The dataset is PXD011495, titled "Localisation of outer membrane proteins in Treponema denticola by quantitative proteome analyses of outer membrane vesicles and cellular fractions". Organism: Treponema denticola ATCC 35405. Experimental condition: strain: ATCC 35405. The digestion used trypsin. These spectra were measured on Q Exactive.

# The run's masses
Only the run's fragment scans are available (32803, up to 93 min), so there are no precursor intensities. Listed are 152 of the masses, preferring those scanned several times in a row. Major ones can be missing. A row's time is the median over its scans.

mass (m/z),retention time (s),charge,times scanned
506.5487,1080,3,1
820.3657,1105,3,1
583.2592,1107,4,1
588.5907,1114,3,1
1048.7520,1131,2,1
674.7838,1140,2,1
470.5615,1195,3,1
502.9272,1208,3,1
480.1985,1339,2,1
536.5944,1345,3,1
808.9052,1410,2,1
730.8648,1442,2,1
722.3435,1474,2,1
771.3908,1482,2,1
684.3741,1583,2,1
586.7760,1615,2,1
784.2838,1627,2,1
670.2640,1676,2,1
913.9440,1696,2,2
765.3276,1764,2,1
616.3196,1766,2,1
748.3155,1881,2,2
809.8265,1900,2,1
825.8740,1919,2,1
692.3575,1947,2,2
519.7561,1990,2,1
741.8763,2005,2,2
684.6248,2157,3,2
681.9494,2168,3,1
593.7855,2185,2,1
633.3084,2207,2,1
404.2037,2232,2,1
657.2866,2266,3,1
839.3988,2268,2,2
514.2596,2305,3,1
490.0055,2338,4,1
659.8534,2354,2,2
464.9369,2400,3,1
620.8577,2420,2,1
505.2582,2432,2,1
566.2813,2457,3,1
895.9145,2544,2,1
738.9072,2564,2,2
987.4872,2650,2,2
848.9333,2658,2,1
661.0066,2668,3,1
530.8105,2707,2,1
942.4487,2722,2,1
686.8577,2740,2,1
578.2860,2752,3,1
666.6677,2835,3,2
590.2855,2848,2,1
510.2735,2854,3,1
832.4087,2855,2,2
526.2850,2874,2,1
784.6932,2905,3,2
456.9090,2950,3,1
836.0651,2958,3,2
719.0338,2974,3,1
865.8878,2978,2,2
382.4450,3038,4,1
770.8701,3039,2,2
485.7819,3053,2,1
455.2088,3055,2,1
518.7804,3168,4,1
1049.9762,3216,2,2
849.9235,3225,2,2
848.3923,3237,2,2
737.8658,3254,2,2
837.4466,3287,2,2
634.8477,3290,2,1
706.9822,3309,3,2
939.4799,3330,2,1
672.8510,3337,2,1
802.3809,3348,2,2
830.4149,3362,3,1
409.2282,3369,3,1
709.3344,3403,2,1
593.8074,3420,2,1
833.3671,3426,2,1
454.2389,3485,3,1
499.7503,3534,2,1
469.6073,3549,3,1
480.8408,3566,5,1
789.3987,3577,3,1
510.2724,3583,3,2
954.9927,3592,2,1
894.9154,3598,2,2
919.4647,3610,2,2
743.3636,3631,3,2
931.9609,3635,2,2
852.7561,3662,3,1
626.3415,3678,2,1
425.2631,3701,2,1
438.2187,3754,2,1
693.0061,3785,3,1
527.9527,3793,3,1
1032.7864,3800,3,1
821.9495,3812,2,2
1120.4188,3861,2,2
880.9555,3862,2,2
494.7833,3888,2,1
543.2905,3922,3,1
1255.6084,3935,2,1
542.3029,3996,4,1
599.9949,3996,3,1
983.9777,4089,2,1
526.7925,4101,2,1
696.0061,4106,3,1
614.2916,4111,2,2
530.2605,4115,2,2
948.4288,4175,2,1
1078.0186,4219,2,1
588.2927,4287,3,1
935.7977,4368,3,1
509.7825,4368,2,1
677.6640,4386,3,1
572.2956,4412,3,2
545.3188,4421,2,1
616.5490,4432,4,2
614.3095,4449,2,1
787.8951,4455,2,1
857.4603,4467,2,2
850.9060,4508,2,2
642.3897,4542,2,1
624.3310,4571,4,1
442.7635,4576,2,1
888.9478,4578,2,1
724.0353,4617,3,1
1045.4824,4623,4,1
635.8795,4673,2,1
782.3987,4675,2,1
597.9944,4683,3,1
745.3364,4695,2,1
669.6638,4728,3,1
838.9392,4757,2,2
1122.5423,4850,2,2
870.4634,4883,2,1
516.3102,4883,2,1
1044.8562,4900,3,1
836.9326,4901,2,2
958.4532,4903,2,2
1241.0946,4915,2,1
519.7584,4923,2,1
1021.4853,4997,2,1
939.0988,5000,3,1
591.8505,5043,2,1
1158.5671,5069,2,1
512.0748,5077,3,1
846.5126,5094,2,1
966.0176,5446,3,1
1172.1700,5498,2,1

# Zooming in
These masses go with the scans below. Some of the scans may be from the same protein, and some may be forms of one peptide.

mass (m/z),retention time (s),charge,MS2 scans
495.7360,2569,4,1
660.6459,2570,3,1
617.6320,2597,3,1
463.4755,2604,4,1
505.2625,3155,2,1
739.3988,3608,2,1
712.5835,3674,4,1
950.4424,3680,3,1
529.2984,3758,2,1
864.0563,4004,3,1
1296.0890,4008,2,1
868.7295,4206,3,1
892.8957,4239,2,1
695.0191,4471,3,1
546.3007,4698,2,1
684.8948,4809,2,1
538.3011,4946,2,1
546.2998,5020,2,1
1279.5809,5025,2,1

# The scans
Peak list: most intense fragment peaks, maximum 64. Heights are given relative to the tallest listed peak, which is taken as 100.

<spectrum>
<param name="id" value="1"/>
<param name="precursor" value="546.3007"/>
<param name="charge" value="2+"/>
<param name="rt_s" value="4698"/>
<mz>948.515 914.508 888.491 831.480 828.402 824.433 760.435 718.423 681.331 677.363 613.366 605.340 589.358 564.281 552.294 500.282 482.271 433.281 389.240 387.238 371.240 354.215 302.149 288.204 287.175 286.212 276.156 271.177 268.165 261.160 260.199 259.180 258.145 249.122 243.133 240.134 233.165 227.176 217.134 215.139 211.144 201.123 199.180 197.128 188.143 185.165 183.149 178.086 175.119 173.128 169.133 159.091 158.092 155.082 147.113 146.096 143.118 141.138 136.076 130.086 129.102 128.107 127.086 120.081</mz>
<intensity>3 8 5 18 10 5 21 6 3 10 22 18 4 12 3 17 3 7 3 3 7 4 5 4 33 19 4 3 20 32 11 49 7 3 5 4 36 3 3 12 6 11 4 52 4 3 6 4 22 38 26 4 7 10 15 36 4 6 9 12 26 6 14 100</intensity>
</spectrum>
Matched peaks:
| m/z | ion |
|---|---|
| 175.119 | y1 +R |
| 288.204 | y2 +L |
| 564.281 | y4 +EM(+15.99) |
| 677.363 | y5 +I |
| 824.433 | y6 +F |
| 197.128 | b2 +(+26.02)-IG |
| 268.165 | b3 +A |
| 158.092 | y1-NH3 |
| 271.177 | y2-NH3 |
| 371.240 | y3-CH4SO |
| 500.282 | y4-CH4SO |
| 613.366 | y5-CH4SO |
| 760.435 | y6-CH4SO |
| 888.491 | y8-CH4SO |
| 169.133 | a2 |
| 120.081 | immonium F |
Possible sequences:
1. (+26.02)-IGAFIEM(+15.99)LR - highly likely

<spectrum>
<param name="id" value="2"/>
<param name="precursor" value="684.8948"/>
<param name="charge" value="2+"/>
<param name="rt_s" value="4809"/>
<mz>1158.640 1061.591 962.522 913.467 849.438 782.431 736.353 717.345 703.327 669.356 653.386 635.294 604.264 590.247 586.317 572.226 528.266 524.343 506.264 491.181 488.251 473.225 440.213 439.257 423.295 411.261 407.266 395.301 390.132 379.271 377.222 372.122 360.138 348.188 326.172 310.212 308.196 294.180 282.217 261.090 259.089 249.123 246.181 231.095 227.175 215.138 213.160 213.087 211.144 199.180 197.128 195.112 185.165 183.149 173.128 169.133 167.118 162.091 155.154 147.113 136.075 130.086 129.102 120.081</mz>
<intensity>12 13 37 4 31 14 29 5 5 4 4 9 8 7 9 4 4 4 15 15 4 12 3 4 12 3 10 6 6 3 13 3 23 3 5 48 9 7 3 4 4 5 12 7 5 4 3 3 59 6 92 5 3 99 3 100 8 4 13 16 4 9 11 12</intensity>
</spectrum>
Matched peaks:
| m/z | ion |
|---|---|
| 147.113 | y1 +K |
| 294.180 | y2 +F |
| 407.266 | y3 +L |
| 736.353 | b6 |
| 849.438 | b7 +L |
| 962.522 | b8 +I |
| 129.102 | y1-H2O |
| 130.086 | y1-NH3 |
| 120.081 | immonium F |
| 136.075 | immonium Y |
Possible sequences:
1. YKDTDLLILFK - about even

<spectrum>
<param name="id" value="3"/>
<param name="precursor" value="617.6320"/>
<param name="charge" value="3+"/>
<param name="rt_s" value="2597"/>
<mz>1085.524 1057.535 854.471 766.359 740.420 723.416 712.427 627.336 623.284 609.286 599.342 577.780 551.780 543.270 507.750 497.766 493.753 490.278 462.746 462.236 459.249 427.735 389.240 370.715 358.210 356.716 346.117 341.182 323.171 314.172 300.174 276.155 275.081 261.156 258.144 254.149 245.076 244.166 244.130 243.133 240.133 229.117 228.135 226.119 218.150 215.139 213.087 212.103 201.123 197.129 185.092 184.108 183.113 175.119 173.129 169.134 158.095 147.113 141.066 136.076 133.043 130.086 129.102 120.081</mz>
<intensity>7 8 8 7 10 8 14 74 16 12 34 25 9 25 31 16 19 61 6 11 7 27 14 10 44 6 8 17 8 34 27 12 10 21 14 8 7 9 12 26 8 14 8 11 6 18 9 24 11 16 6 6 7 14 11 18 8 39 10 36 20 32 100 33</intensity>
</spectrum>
Matched peaks:
| m/z | ion |
|---|---|
| 147.113 | y1 +K |
| 261.156 | y2 +N |
| 358.210 | y3 +P |
| 766.359 | y6 +C(+57.02)FT |
| 490.278 | b4 |
| 627.336 | b5 +H |
| 314.172 | b5++ |
| 740.420 | b6 +I |
| 370.715 | b6++ |
| 854.471 | b7 +N |
| 427.735 | b7++ |
| 507.750 | b8++ +C(+57.02) |
| 1085.524 | b9 +A |
| 543.270 | b9++ |
| 623.284 | b10++ +C(+57.02) |
| 129.102 | y1-H2O |
| 130.086 | y1-NH3 |
| 244.130 | y2-NH3 |
| 341.182 | y3-NH3 |
| 599.342 | a5 |
| 712.427 | a6 |
| 1057.535 | a9 |
| 184.108 | internal PN-CO |
| 212.103 | internal PN |
| 228.135 | internal IN |
| 275.081 | internal NC(+57.02) |
| 346.117 | internal NC(+57.02)A |
| 120.081 | immonium F |
| 133.043 | immonium C(cam) |
| 136.076 | immonium Y |
Possible sequences:
1. RYLGHINC(+57.02)AC(+57.02)FTPNK - almost certain

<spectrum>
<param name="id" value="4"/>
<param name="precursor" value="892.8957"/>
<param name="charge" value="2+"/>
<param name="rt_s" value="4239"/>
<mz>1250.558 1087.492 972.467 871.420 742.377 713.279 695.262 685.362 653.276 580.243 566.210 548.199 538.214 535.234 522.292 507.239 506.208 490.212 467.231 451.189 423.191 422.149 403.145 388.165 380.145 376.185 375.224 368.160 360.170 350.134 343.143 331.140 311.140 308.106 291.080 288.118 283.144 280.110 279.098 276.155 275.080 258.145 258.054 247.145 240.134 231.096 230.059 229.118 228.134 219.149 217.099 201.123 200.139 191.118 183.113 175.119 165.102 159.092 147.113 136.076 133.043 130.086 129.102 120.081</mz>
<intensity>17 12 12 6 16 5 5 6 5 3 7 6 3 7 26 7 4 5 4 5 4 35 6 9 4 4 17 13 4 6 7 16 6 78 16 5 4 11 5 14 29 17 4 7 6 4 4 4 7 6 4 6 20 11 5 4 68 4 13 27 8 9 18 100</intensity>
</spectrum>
Matched peaks:
| m/z | ion |
|---|---|
| 147.113 | y1 +K |
| 276.155 | y2 +E |
| 375.224 | y3 +V |
| 522.292 | y4 +F |
| 685.362 | y5 +Y |
| 742.377 | y6 +G |
| 871.420 | y7 +E |
| 972.467 | y8 +T |
| 1087.492 | y9 +D |
| 1250.558 | y10 +Y |
| 308.106 | b2 +FC(+57.02) |
| 422.149 | b3 +N |
| 535.234 | b4 +I |
| 129.102 | y1-H2O |
| 130.086 | y1-NH3 |
| 258.145 | y2-H2O |
| 280.110 | a2 |
| 507.239 | a4 |
| 200.139 | internal NI-CO |
| 201.123 | internal VE-CO |
| 219.149 | internal FV-CO |
| 228.134 | internal NI |
| 229.118 | internal VE |
| 231.096 | internal TE |
| 247.145 | internal FV |
| 275.080 | internal C(+57.02)N |
| 279.098 | internal YD |
| 283.144 | internal YF-CO |
| 288.118 | internal TEG |
| 311.140 | internal YF |
| 350.134 | internal EGY |
| 368.160 | internal GYF |
| 376.185 | internal FVE |
| 380.145 | internal YDT |
| 388.165 | internal C(+57.02)NI |
| 403.145 | internal DTEG |
| 467.231 | internal GYFV |
| 120.081 | immonium F |
| 133.043 | immonium C(cam) |
| 136.076 | immonium Y |
Possible sequences:
1. FC(+57.02)NIYDTEGYFVEK - almost certain

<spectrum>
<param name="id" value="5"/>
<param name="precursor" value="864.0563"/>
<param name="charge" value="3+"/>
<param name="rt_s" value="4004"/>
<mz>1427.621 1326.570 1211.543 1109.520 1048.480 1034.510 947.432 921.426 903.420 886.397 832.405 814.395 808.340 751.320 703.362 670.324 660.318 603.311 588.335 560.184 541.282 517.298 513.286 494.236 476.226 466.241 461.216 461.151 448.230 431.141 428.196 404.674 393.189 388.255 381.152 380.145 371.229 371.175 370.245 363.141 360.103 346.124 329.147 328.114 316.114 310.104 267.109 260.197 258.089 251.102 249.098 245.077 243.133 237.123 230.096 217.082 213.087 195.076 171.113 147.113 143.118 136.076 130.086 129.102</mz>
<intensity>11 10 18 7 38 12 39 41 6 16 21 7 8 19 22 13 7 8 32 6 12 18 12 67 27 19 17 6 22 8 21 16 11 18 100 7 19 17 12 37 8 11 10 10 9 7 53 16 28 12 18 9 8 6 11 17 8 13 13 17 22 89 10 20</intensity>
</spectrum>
Matched peaks:
| m/z | ion |
|---|---|
| 147.113 | y1 +K |
| 260.197 | y2 +L |
| 388.255 | y3 +Q |
| 517.298 | y4 +E |
| 588.335 | y5 +A |
| 703.362 | y6 +D |
| 832.405 | y7 +E |
| 947.432 | y8 +D |
| 1048.480 | y9 +T |
| 1211.543 | y10 +Y |
| 1326.570 | y11 +D |
| 1427.621 | y12 +T |
| 267.109 | b2 +EH |
| 381.152 | b3 +N |
| 494.236 | b4 +I |
| 751.320 | b6 +PC(+57.02) |
| 921.426 | b8 +LG |
| 461.216 | b8++ |
| 1034.510 | b9 +I |
| 129.102 | y1-H2O |
| 130.086 | y1-NH3 |
| 370.245 | y3-H2O |
| 371.229 | y3-NH3 |
| 814.395 | y7-H2O |
| 249.098 | b2-H2O |
| 363.141 | b3-H2O |
| 476.226 | b4-H2O |
| 903.420 | b8-H2O |
| 466.241 | a4 |
| 143.118 | internal LG-CO |
| 171.113 | internal LG |
| 217.082 | internal TD |
| 230.096 | internal PC(+57.02)-CO |
| 243.133 | internal IE |
| 245.077 | internal DE |
| 258.089 | internal PC(+57.02) |
| 316.114 | internal EDA |
| 328.114 | internal ETD-H2O |
| 329.147 | internal AEQ |
| 346.124 | internal ETD |
| 360.103 | internal DED |
| 371.175 | internal IPC(+57.02) |
| 380.145 | internal TDY |
| 428.196 | internal PC(+57.02)LG |
| 431.141 | internal DEDA |
| 461.151 | internal TDED |
| 541.282 | internal PC(+57.02)LGI |
| 670.324 | internal PC(+57.02)LGIE |
| 136.076 | immonium Y |
Possible sequences:
1. EHNIPC(+57.02)LGIETDYTDEDAEQLK - almost certain

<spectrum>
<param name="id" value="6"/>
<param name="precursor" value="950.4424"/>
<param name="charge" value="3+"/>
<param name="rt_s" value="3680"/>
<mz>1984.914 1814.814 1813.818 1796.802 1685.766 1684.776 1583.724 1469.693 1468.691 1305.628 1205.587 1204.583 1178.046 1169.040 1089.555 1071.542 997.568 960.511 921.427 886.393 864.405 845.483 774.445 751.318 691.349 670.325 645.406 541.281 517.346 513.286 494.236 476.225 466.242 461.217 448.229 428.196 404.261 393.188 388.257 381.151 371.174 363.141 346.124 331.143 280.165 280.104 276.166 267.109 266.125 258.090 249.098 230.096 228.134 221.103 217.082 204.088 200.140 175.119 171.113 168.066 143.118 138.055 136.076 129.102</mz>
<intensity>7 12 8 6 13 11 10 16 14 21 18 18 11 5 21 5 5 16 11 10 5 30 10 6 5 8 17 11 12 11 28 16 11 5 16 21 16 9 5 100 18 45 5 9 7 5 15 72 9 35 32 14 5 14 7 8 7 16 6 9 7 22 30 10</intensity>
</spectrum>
Matched peaks:
| m/z | ion |
|---|---|
| 175.119 | y1 +R |
| 276.166 | y2 +T |
| 404.261 | y3 +K |
| 517.346 | y4 +L |
| 645.406 | y5 +Q |
| 774.445 | y6 +E |
| 845.483 | y7 +A |
| 960.511 | y8 +D |
| 1089.555 | y9 +E |
| 1204.583 | y10 +D |
| 1305.628 | y11 +T |
| 1468.691 | y12 +Y |
| 1583.724 | y13 +D |
| 1684.776 | y14 +T |
| 1813.818 | y15 +E |
| 267.109 | b2 +EH |
| 381.151 | b3 +N |
| 494.236 | b4 +I |
| 751.318 | b6 +PC(+57.02) |
| 864.405 | b7 +L |
| 921.427 | b8 +G |
| 461.217 | b8++ |
| 1071.542 | y9-H2O |
| 1169.040 | y20-NH3++ |
| 249.098 | b2-H2O |
| 363.141 | b3-H2O |
| 476.225 | b4-H2O |
| 466.242 | a4 |
| 143.118 | internal LG-CO |
| 171.113 | internal LG |
| 200.140 | internal NI-CO |
| 217.082 | internal TD |
| 228.134 | internal NI |
| 230.096 | internal PC(+57.02)-CO |
| 258.090 | internal PC(+57.02) |
| 331.143 | internal C(+57.02)LG |
| 346.124 | internal ETD |
| 371.174 | internal IPC(+57.02) |
| 428.196 | internal PC(+57.02)LG |
| 541.281 | internal PC(+57.02)LGI |
| 670.325 | internal PC(+57.02)LGIE |
| 136.076 | immonium Y |
| 1205.587 | y10 M+1 |
| 1469.693 | y12 M+1 |
| 1685.766 | y14 M+1 |
| 1814.814 | y15 M+1 |
Possible sequences:
1. EHNIPC(+57.02)LGIETDYTDEDAEQLKTR selected as M+2 - almost certain

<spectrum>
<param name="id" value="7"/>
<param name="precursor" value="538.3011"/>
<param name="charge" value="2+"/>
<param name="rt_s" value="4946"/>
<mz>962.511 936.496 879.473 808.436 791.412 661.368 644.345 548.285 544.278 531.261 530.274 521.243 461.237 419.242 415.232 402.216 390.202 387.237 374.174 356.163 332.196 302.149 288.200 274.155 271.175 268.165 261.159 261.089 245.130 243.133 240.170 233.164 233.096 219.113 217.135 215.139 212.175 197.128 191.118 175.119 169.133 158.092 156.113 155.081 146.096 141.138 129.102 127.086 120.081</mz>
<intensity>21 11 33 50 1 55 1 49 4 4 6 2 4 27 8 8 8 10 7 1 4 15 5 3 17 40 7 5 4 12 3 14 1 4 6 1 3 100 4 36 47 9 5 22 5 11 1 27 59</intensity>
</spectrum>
Relative to scan 1, the neutral mass is about 16.00 Da lighter. The peaks in common include scan 1's b2, b3, y1 and y2. Shifted by that mass: scan 1's y4 to 548.285, y5 to 661.368, y6 to 808.436.
Matched peaks:
| m/z | ion |
|---|---|
| 175.119 | y1 +R |
| 288.200 | y2 +L |
| 419.242 | y3 +M |
| 548.285 | y4 +E |
| 661.368 | y5 +I |
| 808.436 | y6 +F |
| 879.473 | y7 +A |
| 936.496 | y8 +G |
| 197.128 | b2 +(+26.02)-IG |
| 268.165 | b3 +A |
| 415.232 | b4 +F |
| 158.092 | y1-NH3 |
| 271.175 | y2-NH3 |
| 402.216 | y3-NH3 |
| 530.274 | y4-H2O |
| 531.261 | y4-NH3 |
| 644.345 | y5-NH3 |
| 791.412 | y6-NH3 |
| 169.133 | a2 |
| 240.170 | a3 |
| 387.237 | a4 |
| 191.118 | internal AF-CO |
| 215.139 | internal IE-CO |
| 217.135 | internal ML-CO |
| 219.113 | internal AF |
| 233.096 | internal EM-CO |
| 233.164 | internal FI-CO |
| 243.133 | internal IE |
| 245.130 | internal ML |
| 261.089 | internal EM |
| 261.159 | internal FI |
| 332.196 | internal AFI |
| 356.163 | internal IEM-H2O |
| 374.174 | internal IEM |
| 390.202 | internal FIE |
| 461.237 | internal AFIE |
| 521.243 | internal FIEM |
| 120.081 | immonium F |
Possible sequences:
1. (+26.02)-IGAFIEMLR - highly likely

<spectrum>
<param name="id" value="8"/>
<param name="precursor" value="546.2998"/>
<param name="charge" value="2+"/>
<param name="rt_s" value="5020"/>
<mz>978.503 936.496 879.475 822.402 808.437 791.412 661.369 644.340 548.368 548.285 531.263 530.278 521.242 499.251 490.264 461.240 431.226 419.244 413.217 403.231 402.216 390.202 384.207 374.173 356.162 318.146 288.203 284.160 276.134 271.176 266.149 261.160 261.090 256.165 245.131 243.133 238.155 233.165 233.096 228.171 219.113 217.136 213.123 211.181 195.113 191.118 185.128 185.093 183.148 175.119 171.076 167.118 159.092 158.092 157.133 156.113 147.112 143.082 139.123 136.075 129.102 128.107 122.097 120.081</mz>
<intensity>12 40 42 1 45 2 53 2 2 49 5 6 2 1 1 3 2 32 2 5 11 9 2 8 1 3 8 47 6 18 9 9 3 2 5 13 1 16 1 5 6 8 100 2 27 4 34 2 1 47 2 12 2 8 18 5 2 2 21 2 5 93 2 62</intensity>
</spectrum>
Against scan 7, this peptide measures about 16.00 Da heavier. The peaks in common include scan 7's y1, y2, y3, y4, y5, y6, y7 and y8. Shifted by that mass: scan 7's b2 to 213.123, b3 to 284.160, b4 to 431.226.
Matched peaks:
| m/z | ion |
|---|---|
| 175.119 | y1 +R |
| 288.203 | y2 +L |
| 419.244 | y3 +M |
| 548.285 | y4 +E |
| 661.369 | y5 +I |
| 808.437 | y6 +F |
| 879.475 | y7 +A |
| 936.496 | y8 +G |
| 213.123 | b2 +(+42.01)-IG |
| 284.160 | b3 +A |
| 431.226 | b4 +F |
| 158.092 | y1-NH3 |
| 271.176 | y2-NH3 |
| 402.216 | y3-NH3 |
| 530.278 | y4-H2O |
| 531.263 | y4-NH3 |
| 644.340 | y5-NH3 |
| 791.412 | y6-NH3 |
| 195.113 | b2-H2O |
| 266.149 | b3-H2O |
| 413.217 | b4-H2O |
| 128.107 | a1 |
| 185.128 | a2 |
| 256.165 | a3 |
| 403.231 | a4 |
| 191.118 | internal AF-CO |
| 217.136 | internal ML-CO |
| 219.113 | internal AF |
| 233.096 | internal EM-CO |
| 233.165 | internal FI-CO |
| 243.133 | internal IE |
| 245.131 | internal ML |
| 261.090 | internal EM |
| 261.160 | internal FI |
| 276.134 | internal GAF |
| 356.162 | internal IEM-H2O |
| 374.173 | internal IEM |
| 390.202 | internal FIE |
| 461.240 | internal AFIE |
| 521.242 | internal FIEM |
| 120.081 | immonium F |
Possible sequences:
1. (+42.01)-IGAFIEMLR - highly likely

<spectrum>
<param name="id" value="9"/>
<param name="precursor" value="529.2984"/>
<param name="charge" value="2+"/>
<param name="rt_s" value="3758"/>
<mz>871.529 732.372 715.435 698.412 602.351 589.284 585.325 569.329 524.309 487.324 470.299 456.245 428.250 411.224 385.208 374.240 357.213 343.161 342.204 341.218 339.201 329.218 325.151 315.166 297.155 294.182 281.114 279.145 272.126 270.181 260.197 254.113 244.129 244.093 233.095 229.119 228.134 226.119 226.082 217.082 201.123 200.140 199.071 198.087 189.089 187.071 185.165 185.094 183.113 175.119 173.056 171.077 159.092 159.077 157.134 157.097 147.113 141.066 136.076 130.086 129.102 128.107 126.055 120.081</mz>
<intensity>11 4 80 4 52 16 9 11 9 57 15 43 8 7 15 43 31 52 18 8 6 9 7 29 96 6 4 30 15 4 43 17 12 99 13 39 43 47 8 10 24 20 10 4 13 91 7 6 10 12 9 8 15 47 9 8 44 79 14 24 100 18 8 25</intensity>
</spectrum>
Matched peaks:
| m/z | ion |
|---|---|
| 147.113 | y1 +K |
| 260.197 | y2 +L |
| 374.240 | y3 +N |
| 487.324 | y4 +L |
| 602.351 | y5 +D |
| 715.435 | y6 +I |
| 871.529 | y8 +GV |
| 187.071 | b2 +AD |
| 244.093 | b3 +G |
| 343.161 | b4 +V |
| 456.245 | b5 +I |
| 129.102 | y1-H2O |
| 130.086 | y1-NH3 |
| 357.213 | y3-NH3 |
| 470.299 | y4-NH3 |
| 585.325 | y5-NH3 |
| 698.412 | y6-NH3 |
| 226.082 | b3-H2O |
| 325.151 | b4-H2O |
| 159.077 | a2 |
| 315.166 | a4 |
| 428.250 | a5 |
| 157.097 | internal GV |
| 173.056 | internal DG |
| 200.140 | internal LN-CO |
| 201.123 | internal ID-CO |
| 228.134 | internal LN |
| 229.119 | internal ID |
| 270.181 | internal GVI |
| 272.126 | internal DGV |
| 341.218 | internal LNL |
| 342.204 | internal IDL |
| 385.208 | internal DGVI |
Possible sequences:
1. ADGVIDLNLK - almost certain

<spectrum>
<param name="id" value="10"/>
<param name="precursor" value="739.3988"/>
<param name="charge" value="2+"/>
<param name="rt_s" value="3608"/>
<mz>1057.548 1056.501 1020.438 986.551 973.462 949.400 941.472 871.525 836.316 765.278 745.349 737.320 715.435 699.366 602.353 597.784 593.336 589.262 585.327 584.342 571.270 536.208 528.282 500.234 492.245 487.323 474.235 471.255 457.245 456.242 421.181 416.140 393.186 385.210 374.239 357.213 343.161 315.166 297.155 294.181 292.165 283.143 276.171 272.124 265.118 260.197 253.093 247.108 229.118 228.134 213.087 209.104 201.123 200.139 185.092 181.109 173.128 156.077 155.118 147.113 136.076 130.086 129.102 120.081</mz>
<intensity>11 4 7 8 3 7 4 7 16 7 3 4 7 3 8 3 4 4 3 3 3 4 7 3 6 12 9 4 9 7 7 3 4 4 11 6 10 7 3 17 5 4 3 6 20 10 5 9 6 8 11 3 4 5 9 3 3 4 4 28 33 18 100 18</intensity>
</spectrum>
Compared with scan 9, this peptide measures about 420.20 Da heavier. Shared peaks include that scan's y1, y2, y3, y4, y5, y6 and y8.
Matched peaks:
| m/z | ion |
|---|---|
| 147.113 | y1 +K |
| 260.197 | y2 +L |
| 374.239 | y3 +N |
| 487.323 | y4 +L |
| 602.353 | y5 +D |
| 715.435 | y6 +I |
| 871.525 | y8 +GV |
| 986.551 | y9 +D |
| 492.245 | b4 |
| 129.102 | y1-H2O |
| 130.086 | y1-NH3 |
| 357.213 | y3-NH3 |
| 584.342 | y5-H2O |
| 585.327 | y5-NH3 |
| 474.235 | b4-H2O |
| 589.262 | b5-H2O |
| 745.349 | b7-H2O |
| 973.462 | b9-H2O |
| 265.118 | a2 |
| 272.124 | internal DGV |
| 315.166 | internal KAD |
| 343.161 | internal DLN |
| 385.210 | internal DGVI |
| 456.242 | internal IDLN |
| 136.076 | immonium Y |
Possible sequences:
1. EYKADGVIDLNLK - almost certain

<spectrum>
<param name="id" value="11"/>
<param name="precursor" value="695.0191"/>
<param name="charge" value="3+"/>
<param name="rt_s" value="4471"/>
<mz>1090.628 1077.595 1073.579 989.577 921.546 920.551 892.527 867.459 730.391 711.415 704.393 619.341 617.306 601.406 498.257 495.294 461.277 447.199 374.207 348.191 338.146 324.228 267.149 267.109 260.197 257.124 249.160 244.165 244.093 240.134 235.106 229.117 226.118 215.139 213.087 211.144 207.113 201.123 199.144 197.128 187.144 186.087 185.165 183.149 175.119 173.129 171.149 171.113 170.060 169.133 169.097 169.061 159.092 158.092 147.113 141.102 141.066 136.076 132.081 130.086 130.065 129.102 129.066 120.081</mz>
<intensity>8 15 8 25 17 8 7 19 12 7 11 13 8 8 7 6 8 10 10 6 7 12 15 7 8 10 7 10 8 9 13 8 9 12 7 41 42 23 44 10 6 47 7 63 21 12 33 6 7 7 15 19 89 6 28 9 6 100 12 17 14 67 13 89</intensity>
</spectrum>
Matched peaks: no ion series assigned
Possible sequences: not identified

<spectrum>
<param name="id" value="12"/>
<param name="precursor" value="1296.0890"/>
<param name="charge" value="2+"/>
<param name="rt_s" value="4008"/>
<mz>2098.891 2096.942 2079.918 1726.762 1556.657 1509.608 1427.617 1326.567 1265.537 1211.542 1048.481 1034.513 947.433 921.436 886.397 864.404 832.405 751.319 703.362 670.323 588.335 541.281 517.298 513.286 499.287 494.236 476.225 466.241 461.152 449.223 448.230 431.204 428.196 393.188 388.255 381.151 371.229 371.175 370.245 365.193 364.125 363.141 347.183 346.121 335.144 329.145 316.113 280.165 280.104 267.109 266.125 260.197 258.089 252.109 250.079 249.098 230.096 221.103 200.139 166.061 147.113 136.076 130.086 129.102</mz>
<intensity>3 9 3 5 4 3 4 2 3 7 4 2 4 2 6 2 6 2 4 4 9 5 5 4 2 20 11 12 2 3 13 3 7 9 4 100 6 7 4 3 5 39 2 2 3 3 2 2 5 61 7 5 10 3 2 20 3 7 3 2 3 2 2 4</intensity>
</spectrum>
Matched peaks:
| m/z | ion |
|---|---|
| 147.113 | y1 +K |
| 260.197 | y2 +L |
| 388.255 | y3 +Q |
| 517.298 | y4 +E |
| 588.335 | y5 +A |
| 703.362 | y6 +D |
| 832.405 | y7 +E |
| 947.433 | y8 +D |
| 1048.481 | y9 +T |
| 1211.542 | y10 +Y |
| 1326.567 | y11 +D |
| 1427.617 | y12 +T |
| 1556.657 | y13 +E |
| 1726.762 | y15 +GI |
| 2096.942 | y18 +PC(+57.02)L |
| 267.109 | b2 +EH |
| 381.151 | b3 +N |
| 494.236 | b4 +I |
| 751.319 | b6 +PC(+57.02) |
| 864.404 | b7 +L |
| 1034.513 | b9 +GI |
| 129.102 | y1-H2O |
| 130.086 | y1-NH3 |
| 370.245 | y3-H2O |
| 371.229 | y3-NH3 |
| 499.287 | y4-H2O |
| 2079.918 | y18-NH3 |
| 249.098 | b2-H2O |
| 363.141 | b3-H2O |
| 364.125 | b3-NH3 |
| 476.225 | b4-H2O |
| 466.241 | a4 |
| 230.096 | internal PC(+57.02)-CO |
| 252.109 | internal HN |
| 258.089 | internal PC(+57.02) |
| 316.113 | internal EDA |
| 329.145 | internal AEQ |
| 365.193 | internal HNI |
| 371.175 | internal IPC(+57.02) |
| 428.196 | internal PC(+57.02)LG |
| 461.152 | internal TDED |
| 541.281 | internal PC(+57.02)LGI |
| 670.323 | internal PC(+57.02)LGIE |
| 136.076 | immonium Y |
Possible sequences:
1. EHNIPC(+57.02)LGIETDYTDEDAEQLK selected as M+1 - almost certain

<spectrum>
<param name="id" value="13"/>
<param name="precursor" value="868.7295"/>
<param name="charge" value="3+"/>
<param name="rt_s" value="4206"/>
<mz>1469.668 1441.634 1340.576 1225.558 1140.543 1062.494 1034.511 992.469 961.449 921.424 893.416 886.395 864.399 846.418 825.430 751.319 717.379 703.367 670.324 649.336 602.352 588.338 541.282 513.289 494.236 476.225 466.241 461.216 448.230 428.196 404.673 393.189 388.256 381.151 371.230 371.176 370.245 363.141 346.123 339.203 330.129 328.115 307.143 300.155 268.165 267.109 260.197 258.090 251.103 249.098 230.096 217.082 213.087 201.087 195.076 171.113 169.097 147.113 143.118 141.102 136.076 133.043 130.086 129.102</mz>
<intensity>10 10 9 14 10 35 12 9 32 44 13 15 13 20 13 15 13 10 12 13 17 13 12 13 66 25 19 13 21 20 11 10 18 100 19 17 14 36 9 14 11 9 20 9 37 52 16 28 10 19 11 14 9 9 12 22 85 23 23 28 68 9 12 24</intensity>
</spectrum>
Against scan 5, this peptide measures about 14.02 Da heavier. The peaks in common include scan 5's b4, b6, b8, b8++, b9, y1, y2 and y3. Shifted by that mass: scan 5's y5 to 602.352, y6 to 717.379, y7 to 846.418, y8 to 961.449, y9 to 1062.494.
Matched peaks:
| m/z | ion |
|---|---|
| 147.113 | y1 +K |
| 260.197 | y2 +L |
| 388.256 | y3 +Q |
| 602.352 | y5 +AE(+14.02) |
| 717.379 | y6 +D |
| 846.418 | y7 +E |
| 961.449 | y8 +D |
| 1062.494 | y9 +T |
| 1225.558 | y10 +Y |
| 1340.576 | y11 +D |
| 1441.634 | y12 +T |
| 267.109 | b2 +EH |
| 381.151 | b3 +N |
| 494.236 | b4 +I |
| 751.319 | b6 +PC(+57.02) |
| 864.399 | b7 +L |
| 921.424 | b8 +G |
| 461.216 | b8++ |
| 1034.511 | b9 +I |
| 129.102 | y1-H2O |
| 130.086 | y1-NH3 |
| 370.245 | y3-H2O |
| 371.230 | y3-NH3 |
| 249.098 | b2-H2O |
| 363.141 | b3-H2O |
| 476.225 | b4-H2O |
| 466.241 | a4 |
| 143.118 | internal LG-CO |
| 171.113 | internal LG |
| 217.082 | internal TD |
| 230.096 | internal PC(+57.02)-CO |
| 258.090 | internal PC(+57.02) |
| 300.155 | internal GIE |
| 328.115 | internal ETD-H2O |
| 330.129 | internal DAE(+14.02) |
| 346.123 | internal ETD |
| 371.176 | internal IPC(+57.02) |
| 428.196 | internal PC(+57.02)LG |
| 541.282 | internal PC(+57.02)LGI |
| 670.324 | internal PC(+57.02)LGIE |
| 133.043 | immonium C(cam) |
| 136.076 | immonium Y |
Possible sequences:
1. EHNIPC(+57.02)LGIETDYTDEDAE(+14.02)QLK - about even
2. EHNIPC(+57.02)LGIETDYTDE(+14.02)DAEQLK - less likely
3. EHNIPC(+57.02)LGIETDYTDED(+14.02)AEQLK - less likely

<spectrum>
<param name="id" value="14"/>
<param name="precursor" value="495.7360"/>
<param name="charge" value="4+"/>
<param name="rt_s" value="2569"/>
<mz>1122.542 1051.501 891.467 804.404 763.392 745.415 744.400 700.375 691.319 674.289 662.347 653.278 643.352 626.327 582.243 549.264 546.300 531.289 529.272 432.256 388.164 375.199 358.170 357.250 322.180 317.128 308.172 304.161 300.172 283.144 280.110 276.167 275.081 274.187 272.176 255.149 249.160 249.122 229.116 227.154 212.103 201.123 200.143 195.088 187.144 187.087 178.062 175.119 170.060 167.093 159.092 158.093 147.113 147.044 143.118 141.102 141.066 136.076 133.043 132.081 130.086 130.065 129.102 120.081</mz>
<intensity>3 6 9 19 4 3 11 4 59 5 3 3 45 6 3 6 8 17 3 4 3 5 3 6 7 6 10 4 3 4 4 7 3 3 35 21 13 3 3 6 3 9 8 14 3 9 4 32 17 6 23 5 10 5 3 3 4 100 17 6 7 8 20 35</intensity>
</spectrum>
Matched peaks:
| m/z | ion |
|---|---|
| 175.119 | y1 +R |
| 304.161 | y2 +E |
| 432.256 | y3 +K |
| 546.300 | y4 +N |
| 643.352 | y5 +P |
| 322.180 | y5++ |
| 744.400 | y6 +T |
| 891.467 | y7 +F |
| 1051.501 | y8 +C(+57.02) |
| 1122.542 | y9 +A |
| 158.093 | y1-NH3 |
| 529.272 | y4-NH3 |
| 626.327 | y5-NH3 |
| 249.160 | a2 |
| 167.093 | internal GH-CO |
| 195.088 | internal GH |
| 212.103 | internal PN |
| 249.122 | internal FT |
| 275.081 | internal NC(+57.02) |
| 308.172 | internal LGH |
| 388.164 | internal INC(+57.02) |
| 120.081 | immonium F |
| 133.043 | immonium C(cam) |
| 136.076 | immonium Y |
Possible sequences:
1. YLGHINC(+57.02)AC(+57.02)FTPNKER - almost certain

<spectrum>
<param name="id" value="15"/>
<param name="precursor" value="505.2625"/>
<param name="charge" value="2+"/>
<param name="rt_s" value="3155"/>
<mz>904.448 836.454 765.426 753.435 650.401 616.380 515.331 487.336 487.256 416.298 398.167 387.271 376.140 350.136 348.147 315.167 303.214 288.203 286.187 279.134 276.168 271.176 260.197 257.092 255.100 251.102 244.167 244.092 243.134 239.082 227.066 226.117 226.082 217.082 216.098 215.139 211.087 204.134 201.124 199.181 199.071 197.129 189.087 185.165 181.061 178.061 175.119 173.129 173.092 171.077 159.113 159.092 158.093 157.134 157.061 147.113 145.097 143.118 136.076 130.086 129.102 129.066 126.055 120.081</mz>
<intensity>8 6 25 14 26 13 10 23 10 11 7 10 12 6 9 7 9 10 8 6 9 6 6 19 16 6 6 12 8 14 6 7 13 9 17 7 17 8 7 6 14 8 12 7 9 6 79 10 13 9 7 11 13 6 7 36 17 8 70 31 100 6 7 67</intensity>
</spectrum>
Matched peaks: no ion series assigned
Possible sequences: unknown

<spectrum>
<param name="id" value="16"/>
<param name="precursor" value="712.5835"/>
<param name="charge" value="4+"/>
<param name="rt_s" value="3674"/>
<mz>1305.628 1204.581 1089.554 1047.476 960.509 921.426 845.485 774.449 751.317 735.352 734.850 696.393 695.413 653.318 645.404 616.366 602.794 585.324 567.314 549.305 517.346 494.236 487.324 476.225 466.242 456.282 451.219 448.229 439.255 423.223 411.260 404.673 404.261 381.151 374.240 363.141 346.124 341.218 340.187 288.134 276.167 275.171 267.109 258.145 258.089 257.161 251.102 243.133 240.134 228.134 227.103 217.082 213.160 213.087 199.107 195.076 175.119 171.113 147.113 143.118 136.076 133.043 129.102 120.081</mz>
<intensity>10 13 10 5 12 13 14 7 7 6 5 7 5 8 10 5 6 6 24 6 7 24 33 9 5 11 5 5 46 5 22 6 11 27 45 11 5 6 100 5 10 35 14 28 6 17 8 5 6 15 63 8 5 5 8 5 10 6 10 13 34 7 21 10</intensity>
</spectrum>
Relative to scan 5, the neutral mass is about 257.16 Da heavier. Recurring here: scan 5's b2, b3, b4, b6 and b8. Shifted by that mass: scan 5's y1 to 404.261 (y3 here), y2 to 517.346 (y4 here), y3 to 645.404 (y5 here), y4 to 774.449 (y6 here), y5 to 845.485 (y7 here).
Matched peaks:
| m/z | ion |
|---|---|
| 175.119 | y1 +R |
| 276.167 | y2 +T |
| 404.261 | y3 +K |
| 517.346 | y4 +L |
| 645.404 | y5 +Q |
| 774.449 | y6 +E |
| 845.485 | y7 +A |
| 960.509 | y8 +D |
| 1089.554 | y9 +E |
| 1204.581 | y10 +D |
| 602.794 | y10++ |
| 1305.628 | y11 +T |
| 653.318 | y11++ |
| 734.850 | y12++ +Y |
| 267.109 | b2 +EH |
| 381.151 | b3 +N |
| 494.236 | b4 +I |
| 751.317 | b6 +PC(+57.02) |
| 921.426 | b8 +LG |
| 363.141 | b3-H2O |
| 476.225 | b4-H2O |
| 466.242 | a4 |
| 346.124 | internal ETD |
| 133.043 | immonium C(cam) |
| 136.076 | immonium Y |
| 735.352 | y12++ M+1 |
Possible sequences:
1. EHNIPC(+57.02)LGIETDYTDEDAEQLKTR - almost certain

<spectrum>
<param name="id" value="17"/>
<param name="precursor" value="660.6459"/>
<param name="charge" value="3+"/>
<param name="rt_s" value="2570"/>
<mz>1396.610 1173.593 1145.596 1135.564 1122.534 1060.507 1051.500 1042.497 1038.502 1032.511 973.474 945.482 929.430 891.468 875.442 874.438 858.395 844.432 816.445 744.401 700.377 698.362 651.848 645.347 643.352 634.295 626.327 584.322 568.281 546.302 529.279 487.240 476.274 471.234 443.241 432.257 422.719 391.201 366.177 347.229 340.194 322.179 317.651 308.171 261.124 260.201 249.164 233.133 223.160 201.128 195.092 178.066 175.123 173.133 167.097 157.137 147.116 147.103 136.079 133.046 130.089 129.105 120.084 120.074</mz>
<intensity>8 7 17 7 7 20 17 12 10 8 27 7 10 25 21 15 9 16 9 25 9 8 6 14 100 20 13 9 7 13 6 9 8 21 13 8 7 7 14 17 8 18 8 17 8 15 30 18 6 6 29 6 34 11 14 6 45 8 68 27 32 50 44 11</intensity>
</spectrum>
Same neutral mass as scan 14, in a different charge state and at about the same time. Recurring here: scan 14's y3, y4, y5, y5++, y6, y7, y8 and y9.
Matched peaks:
| m/z | ion |
|---|---|
| 432.257 | y3 +KER |
| 546.302 | y4 +N |
| 643.352 | y5 +P |
| 322.179 | y5++ |
| 744.401 | y6 +T |
| 891.468 | y7 +F |
| 1051.500 | y8 +C(+57.02) |
| 1122.534 | y9 +A |
| 1396.610 | y11 +NC(+57.02) |
| 471.234 | b4 |
| 584.322 | b5 +I |
| 698.362 | b6 +N |
| 858.395 | b7 +C(+57.02) |
| 929.430 | b8 +A |
| 626.327 | y5-NH3 |
| 874.438 | y7-NH3 |
| 443.241 | a4 |
| 308.171 | internal LGH |
Possible sequences:
1. YLGHINC(+57.02)AC(+57.02)FTPNKER - almost certain

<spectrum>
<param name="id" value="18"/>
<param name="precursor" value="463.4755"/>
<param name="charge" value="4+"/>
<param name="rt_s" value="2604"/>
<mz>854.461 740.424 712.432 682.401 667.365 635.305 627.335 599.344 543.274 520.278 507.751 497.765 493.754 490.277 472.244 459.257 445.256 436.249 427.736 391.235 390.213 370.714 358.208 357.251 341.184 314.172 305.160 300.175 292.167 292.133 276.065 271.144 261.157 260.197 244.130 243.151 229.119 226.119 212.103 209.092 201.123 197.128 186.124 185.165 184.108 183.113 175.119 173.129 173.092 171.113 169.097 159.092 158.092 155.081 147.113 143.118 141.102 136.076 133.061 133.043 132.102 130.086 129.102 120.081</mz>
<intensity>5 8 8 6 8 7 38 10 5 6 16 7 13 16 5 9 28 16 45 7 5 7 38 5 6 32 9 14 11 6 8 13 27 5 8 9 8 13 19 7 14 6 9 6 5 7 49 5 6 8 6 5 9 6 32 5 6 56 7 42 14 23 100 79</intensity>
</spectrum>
The same neutral mass as scan 3, at another charge and at about the same time. Recurring here: that scan's b6++, b7, b7++, b8++, b9++, y1, y2 and y3.
Matched peaks:
| m/z | ion |
|---|---|
| 147.113 | y1 +K |
| 261.157 | y2 +N |
| 358.208 | y3 +P |
| 459.257 | y4 +T |
| 490.277 | b4 |
| 627.335 | b5 +H |
| 314.172 | b5++ |
| 740.424 | b6 +I |
| 370.714 | b6++ |
| 854.461 | b7 +N |
| 427.736 | b7++ |
| 507.751 | b8++ +C(+57.02) |
| 543.274 | b9++ +A |
| 129.102 | y1-H2O |
| 130.086 | y1-NH3 |
| 244.130 | y2-NH3 |
| 341.184 | y3-NH3 |
| 599.344 | a5 |
| 143.118 | internal LG-CO |
| 171.113 | internal LG |
| 184.108 | internal PN-CO |
| 212.103 | internal PN |
| 120.081 | immonium F |
| 133.043 | immonium C(cam) |
| 136.076 | immonium Y |
Possible sequences:
1. RYLGHINC(+57.02)AC(+57.02)FTPNK - almost certain

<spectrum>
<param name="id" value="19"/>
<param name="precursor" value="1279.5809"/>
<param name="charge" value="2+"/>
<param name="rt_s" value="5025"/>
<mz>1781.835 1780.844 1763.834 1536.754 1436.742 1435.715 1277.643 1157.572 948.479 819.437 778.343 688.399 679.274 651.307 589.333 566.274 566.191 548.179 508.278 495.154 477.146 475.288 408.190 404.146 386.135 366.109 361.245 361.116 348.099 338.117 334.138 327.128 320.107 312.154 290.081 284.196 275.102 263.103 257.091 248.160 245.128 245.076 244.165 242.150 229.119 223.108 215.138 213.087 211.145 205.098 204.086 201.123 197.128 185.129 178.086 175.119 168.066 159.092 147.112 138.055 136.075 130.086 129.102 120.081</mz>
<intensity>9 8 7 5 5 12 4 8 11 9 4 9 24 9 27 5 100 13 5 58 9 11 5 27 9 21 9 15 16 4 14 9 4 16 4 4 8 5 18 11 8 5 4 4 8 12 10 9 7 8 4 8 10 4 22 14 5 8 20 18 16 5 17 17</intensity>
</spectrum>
Matched peaks:
| m/z | ion |
|---|---|
| 147.112 | y1 +K |
| 248.160 | y2 +T |
| 361.245 | y3 +L |
| 475.288 | y4 +N |
| 589.333 | y5 +N |
| 688.399 | y6 +V |
| 819.437 | y7 +M |
| 948.479 | y8 +E |
| 1277.643 | y11 +TID |
| 1435.715 | y13 +GT |
| 1536.754 | y14 +T |
| 1780.844 | y16 +DE |
| 366.109 | b2 +(+42.01)-YC(+57.02) |
| 495.154 | b3 +E |
| 566.191 | b4 +A |
| 679.274 | b5 +L |
| 778.343 | b6 +V |
| 129.102 | y1-H2O |
| 130.086 | y1-NH3 |
| 348.099 | b2-H2O |
| 477.146 | b3-H2O |
| 548.179 | b4-H2O |
| 178.086 | a1 |
| 338.117 | a2 |
| 185.129 | internal AL |
| 197.128 | internal TI-H2O |
| 201.123 | internal ID-CO |
| 215.138 | internal TI |
| 229.119 | internal ID |
| 245.076 | internal DE |
| 284.196 | internal ALV |
| 290.081 | internal C(+57.02)E |
| 361.116 | internal C(+57.02)EA |
| 136.075 | immonium Y |
| 1781.835 | y16 M+1 |
Possible sequences:
1. (+42.01)-YC(+57.02)EALVDETGTTIDEMVNNLTK - highly likely

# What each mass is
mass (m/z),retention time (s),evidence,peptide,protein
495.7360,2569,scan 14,YLGHINC(+57.02)AC(+57.02)FTPNKER,"(R)-2-hydroxyglutaryl-CoA dehydratase, beta subunit, putative (Q73QQ4)"
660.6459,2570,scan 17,YLGHINC(+57.02)AC(+57.02)FTPNKER,"(R)-2-hydroxyglutaryl-CoA dehydratase, beta subunit, putative (Q73QQ4)"
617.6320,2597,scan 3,RYLGHINC(+57.02)AC(+57.02)FTPNK,"(R)-2-hydroxyglutaryl-CoA dehydratase, beta subunit, putative (Q73QQ4)"
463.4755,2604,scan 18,RYLGHINC(+57.02)AC(+57.02)FTPNK,"(R)-2-hydroxyglutaryl-CoA dehydratase, beta subunit, putative (Q73QQ4)"
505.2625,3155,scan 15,unlabelled,-
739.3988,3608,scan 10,EYKADGVIDLNLK,"(R)-2-hydroxyglutaryl-CoA dehydratase, beta subunit, putative (Q73QQ4)"
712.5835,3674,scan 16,EHNIPC(+57.02)LGIETDYTDEDAEQLKTR,"(R)-2-hydroxyglutaryl-CoA dehydratase, beta subunit, putative (Q73QQ4)"
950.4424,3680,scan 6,EHNIPC(+57.02)LGIETDYTDEDAEQLKTR selected as M+2,"(R)-2-hydroxyglutaryl-CoA dehydratase, beta subunit, putative (Q73QQ4)"
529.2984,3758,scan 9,ADGVIDLNLK,"(R)-2-hydroxyglutaryl-CoA dehydratase, beta subunit, putative (Q73QQ4)"
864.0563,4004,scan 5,EHNIPC(+57.02)LGIETDYTDEDAEQLK,"(R)-2-hydroxyglutaryl-CoA dehydratase, beta subunit, putative (Q73QQ4)"
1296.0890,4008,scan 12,EHNIPC(+57.02)LGIETDYTDEDAEQLK selected as M+1,"(R)-2-hydroxyglutaryl-CoA dehydratase, beta subunit, putative (Q73QQ4)"
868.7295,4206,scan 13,EHNIPC(+57.02)LGIETDYTDEDAE(+14.02)QLK (site uncertain),"(R)-2-hydroxyglutaryl-CoA dehydratase, beta subunit, putative (Q73QQ4)"
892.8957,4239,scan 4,FC(+57.02)NIYDTEGYFVEK,"(R)-2-hydroxyglutaryl-CoA dehydratase, beta subunit, putative (Q73QQ4)"
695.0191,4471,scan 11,unlabelled,-
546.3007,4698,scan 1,(+26.02)-IGAFIEM(+15.99)LR,"(R)-2-hydroxyglutaryl-CoA dehydratase, beta subunit, putative (Q73QQ4)"
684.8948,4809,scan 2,YKDTDLLILFK (uncertain),-
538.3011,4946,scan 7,(+26.02)-IGAFIEMLR,"(R)-2-hydroxyglutaryl-CoA dehydratase, beta subunit, putative (Q73QQ4)"
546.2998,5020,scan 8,(+42.01)-IGAFIEMLR,"(R)-2-hydroxyglutaryl-CoA dehydratase, beta subunit, putative (Q73QQ4)"
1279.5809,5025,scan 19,(+42.01)-YC(+57.02)EALVDETGTTIDEMVNNLTK,"(R)-2-hydroxyglutaryl-CoA dehydratase, beta subunit, putative (Q73QQ4)"

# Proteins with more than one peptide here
- Scans 1, 3, 4, 5, 6, 7, 8, 9, 10, 12, 13, 14, 16, 17, 18 and 19: 9 peptides of (R)-2-hydroxyglutaryl-CoA dehydratase, beta subunit, putative (TDE_0389, Q73QQ4). These scans cover residues 302-340, 350-376 and 380-412 of its 412 residues.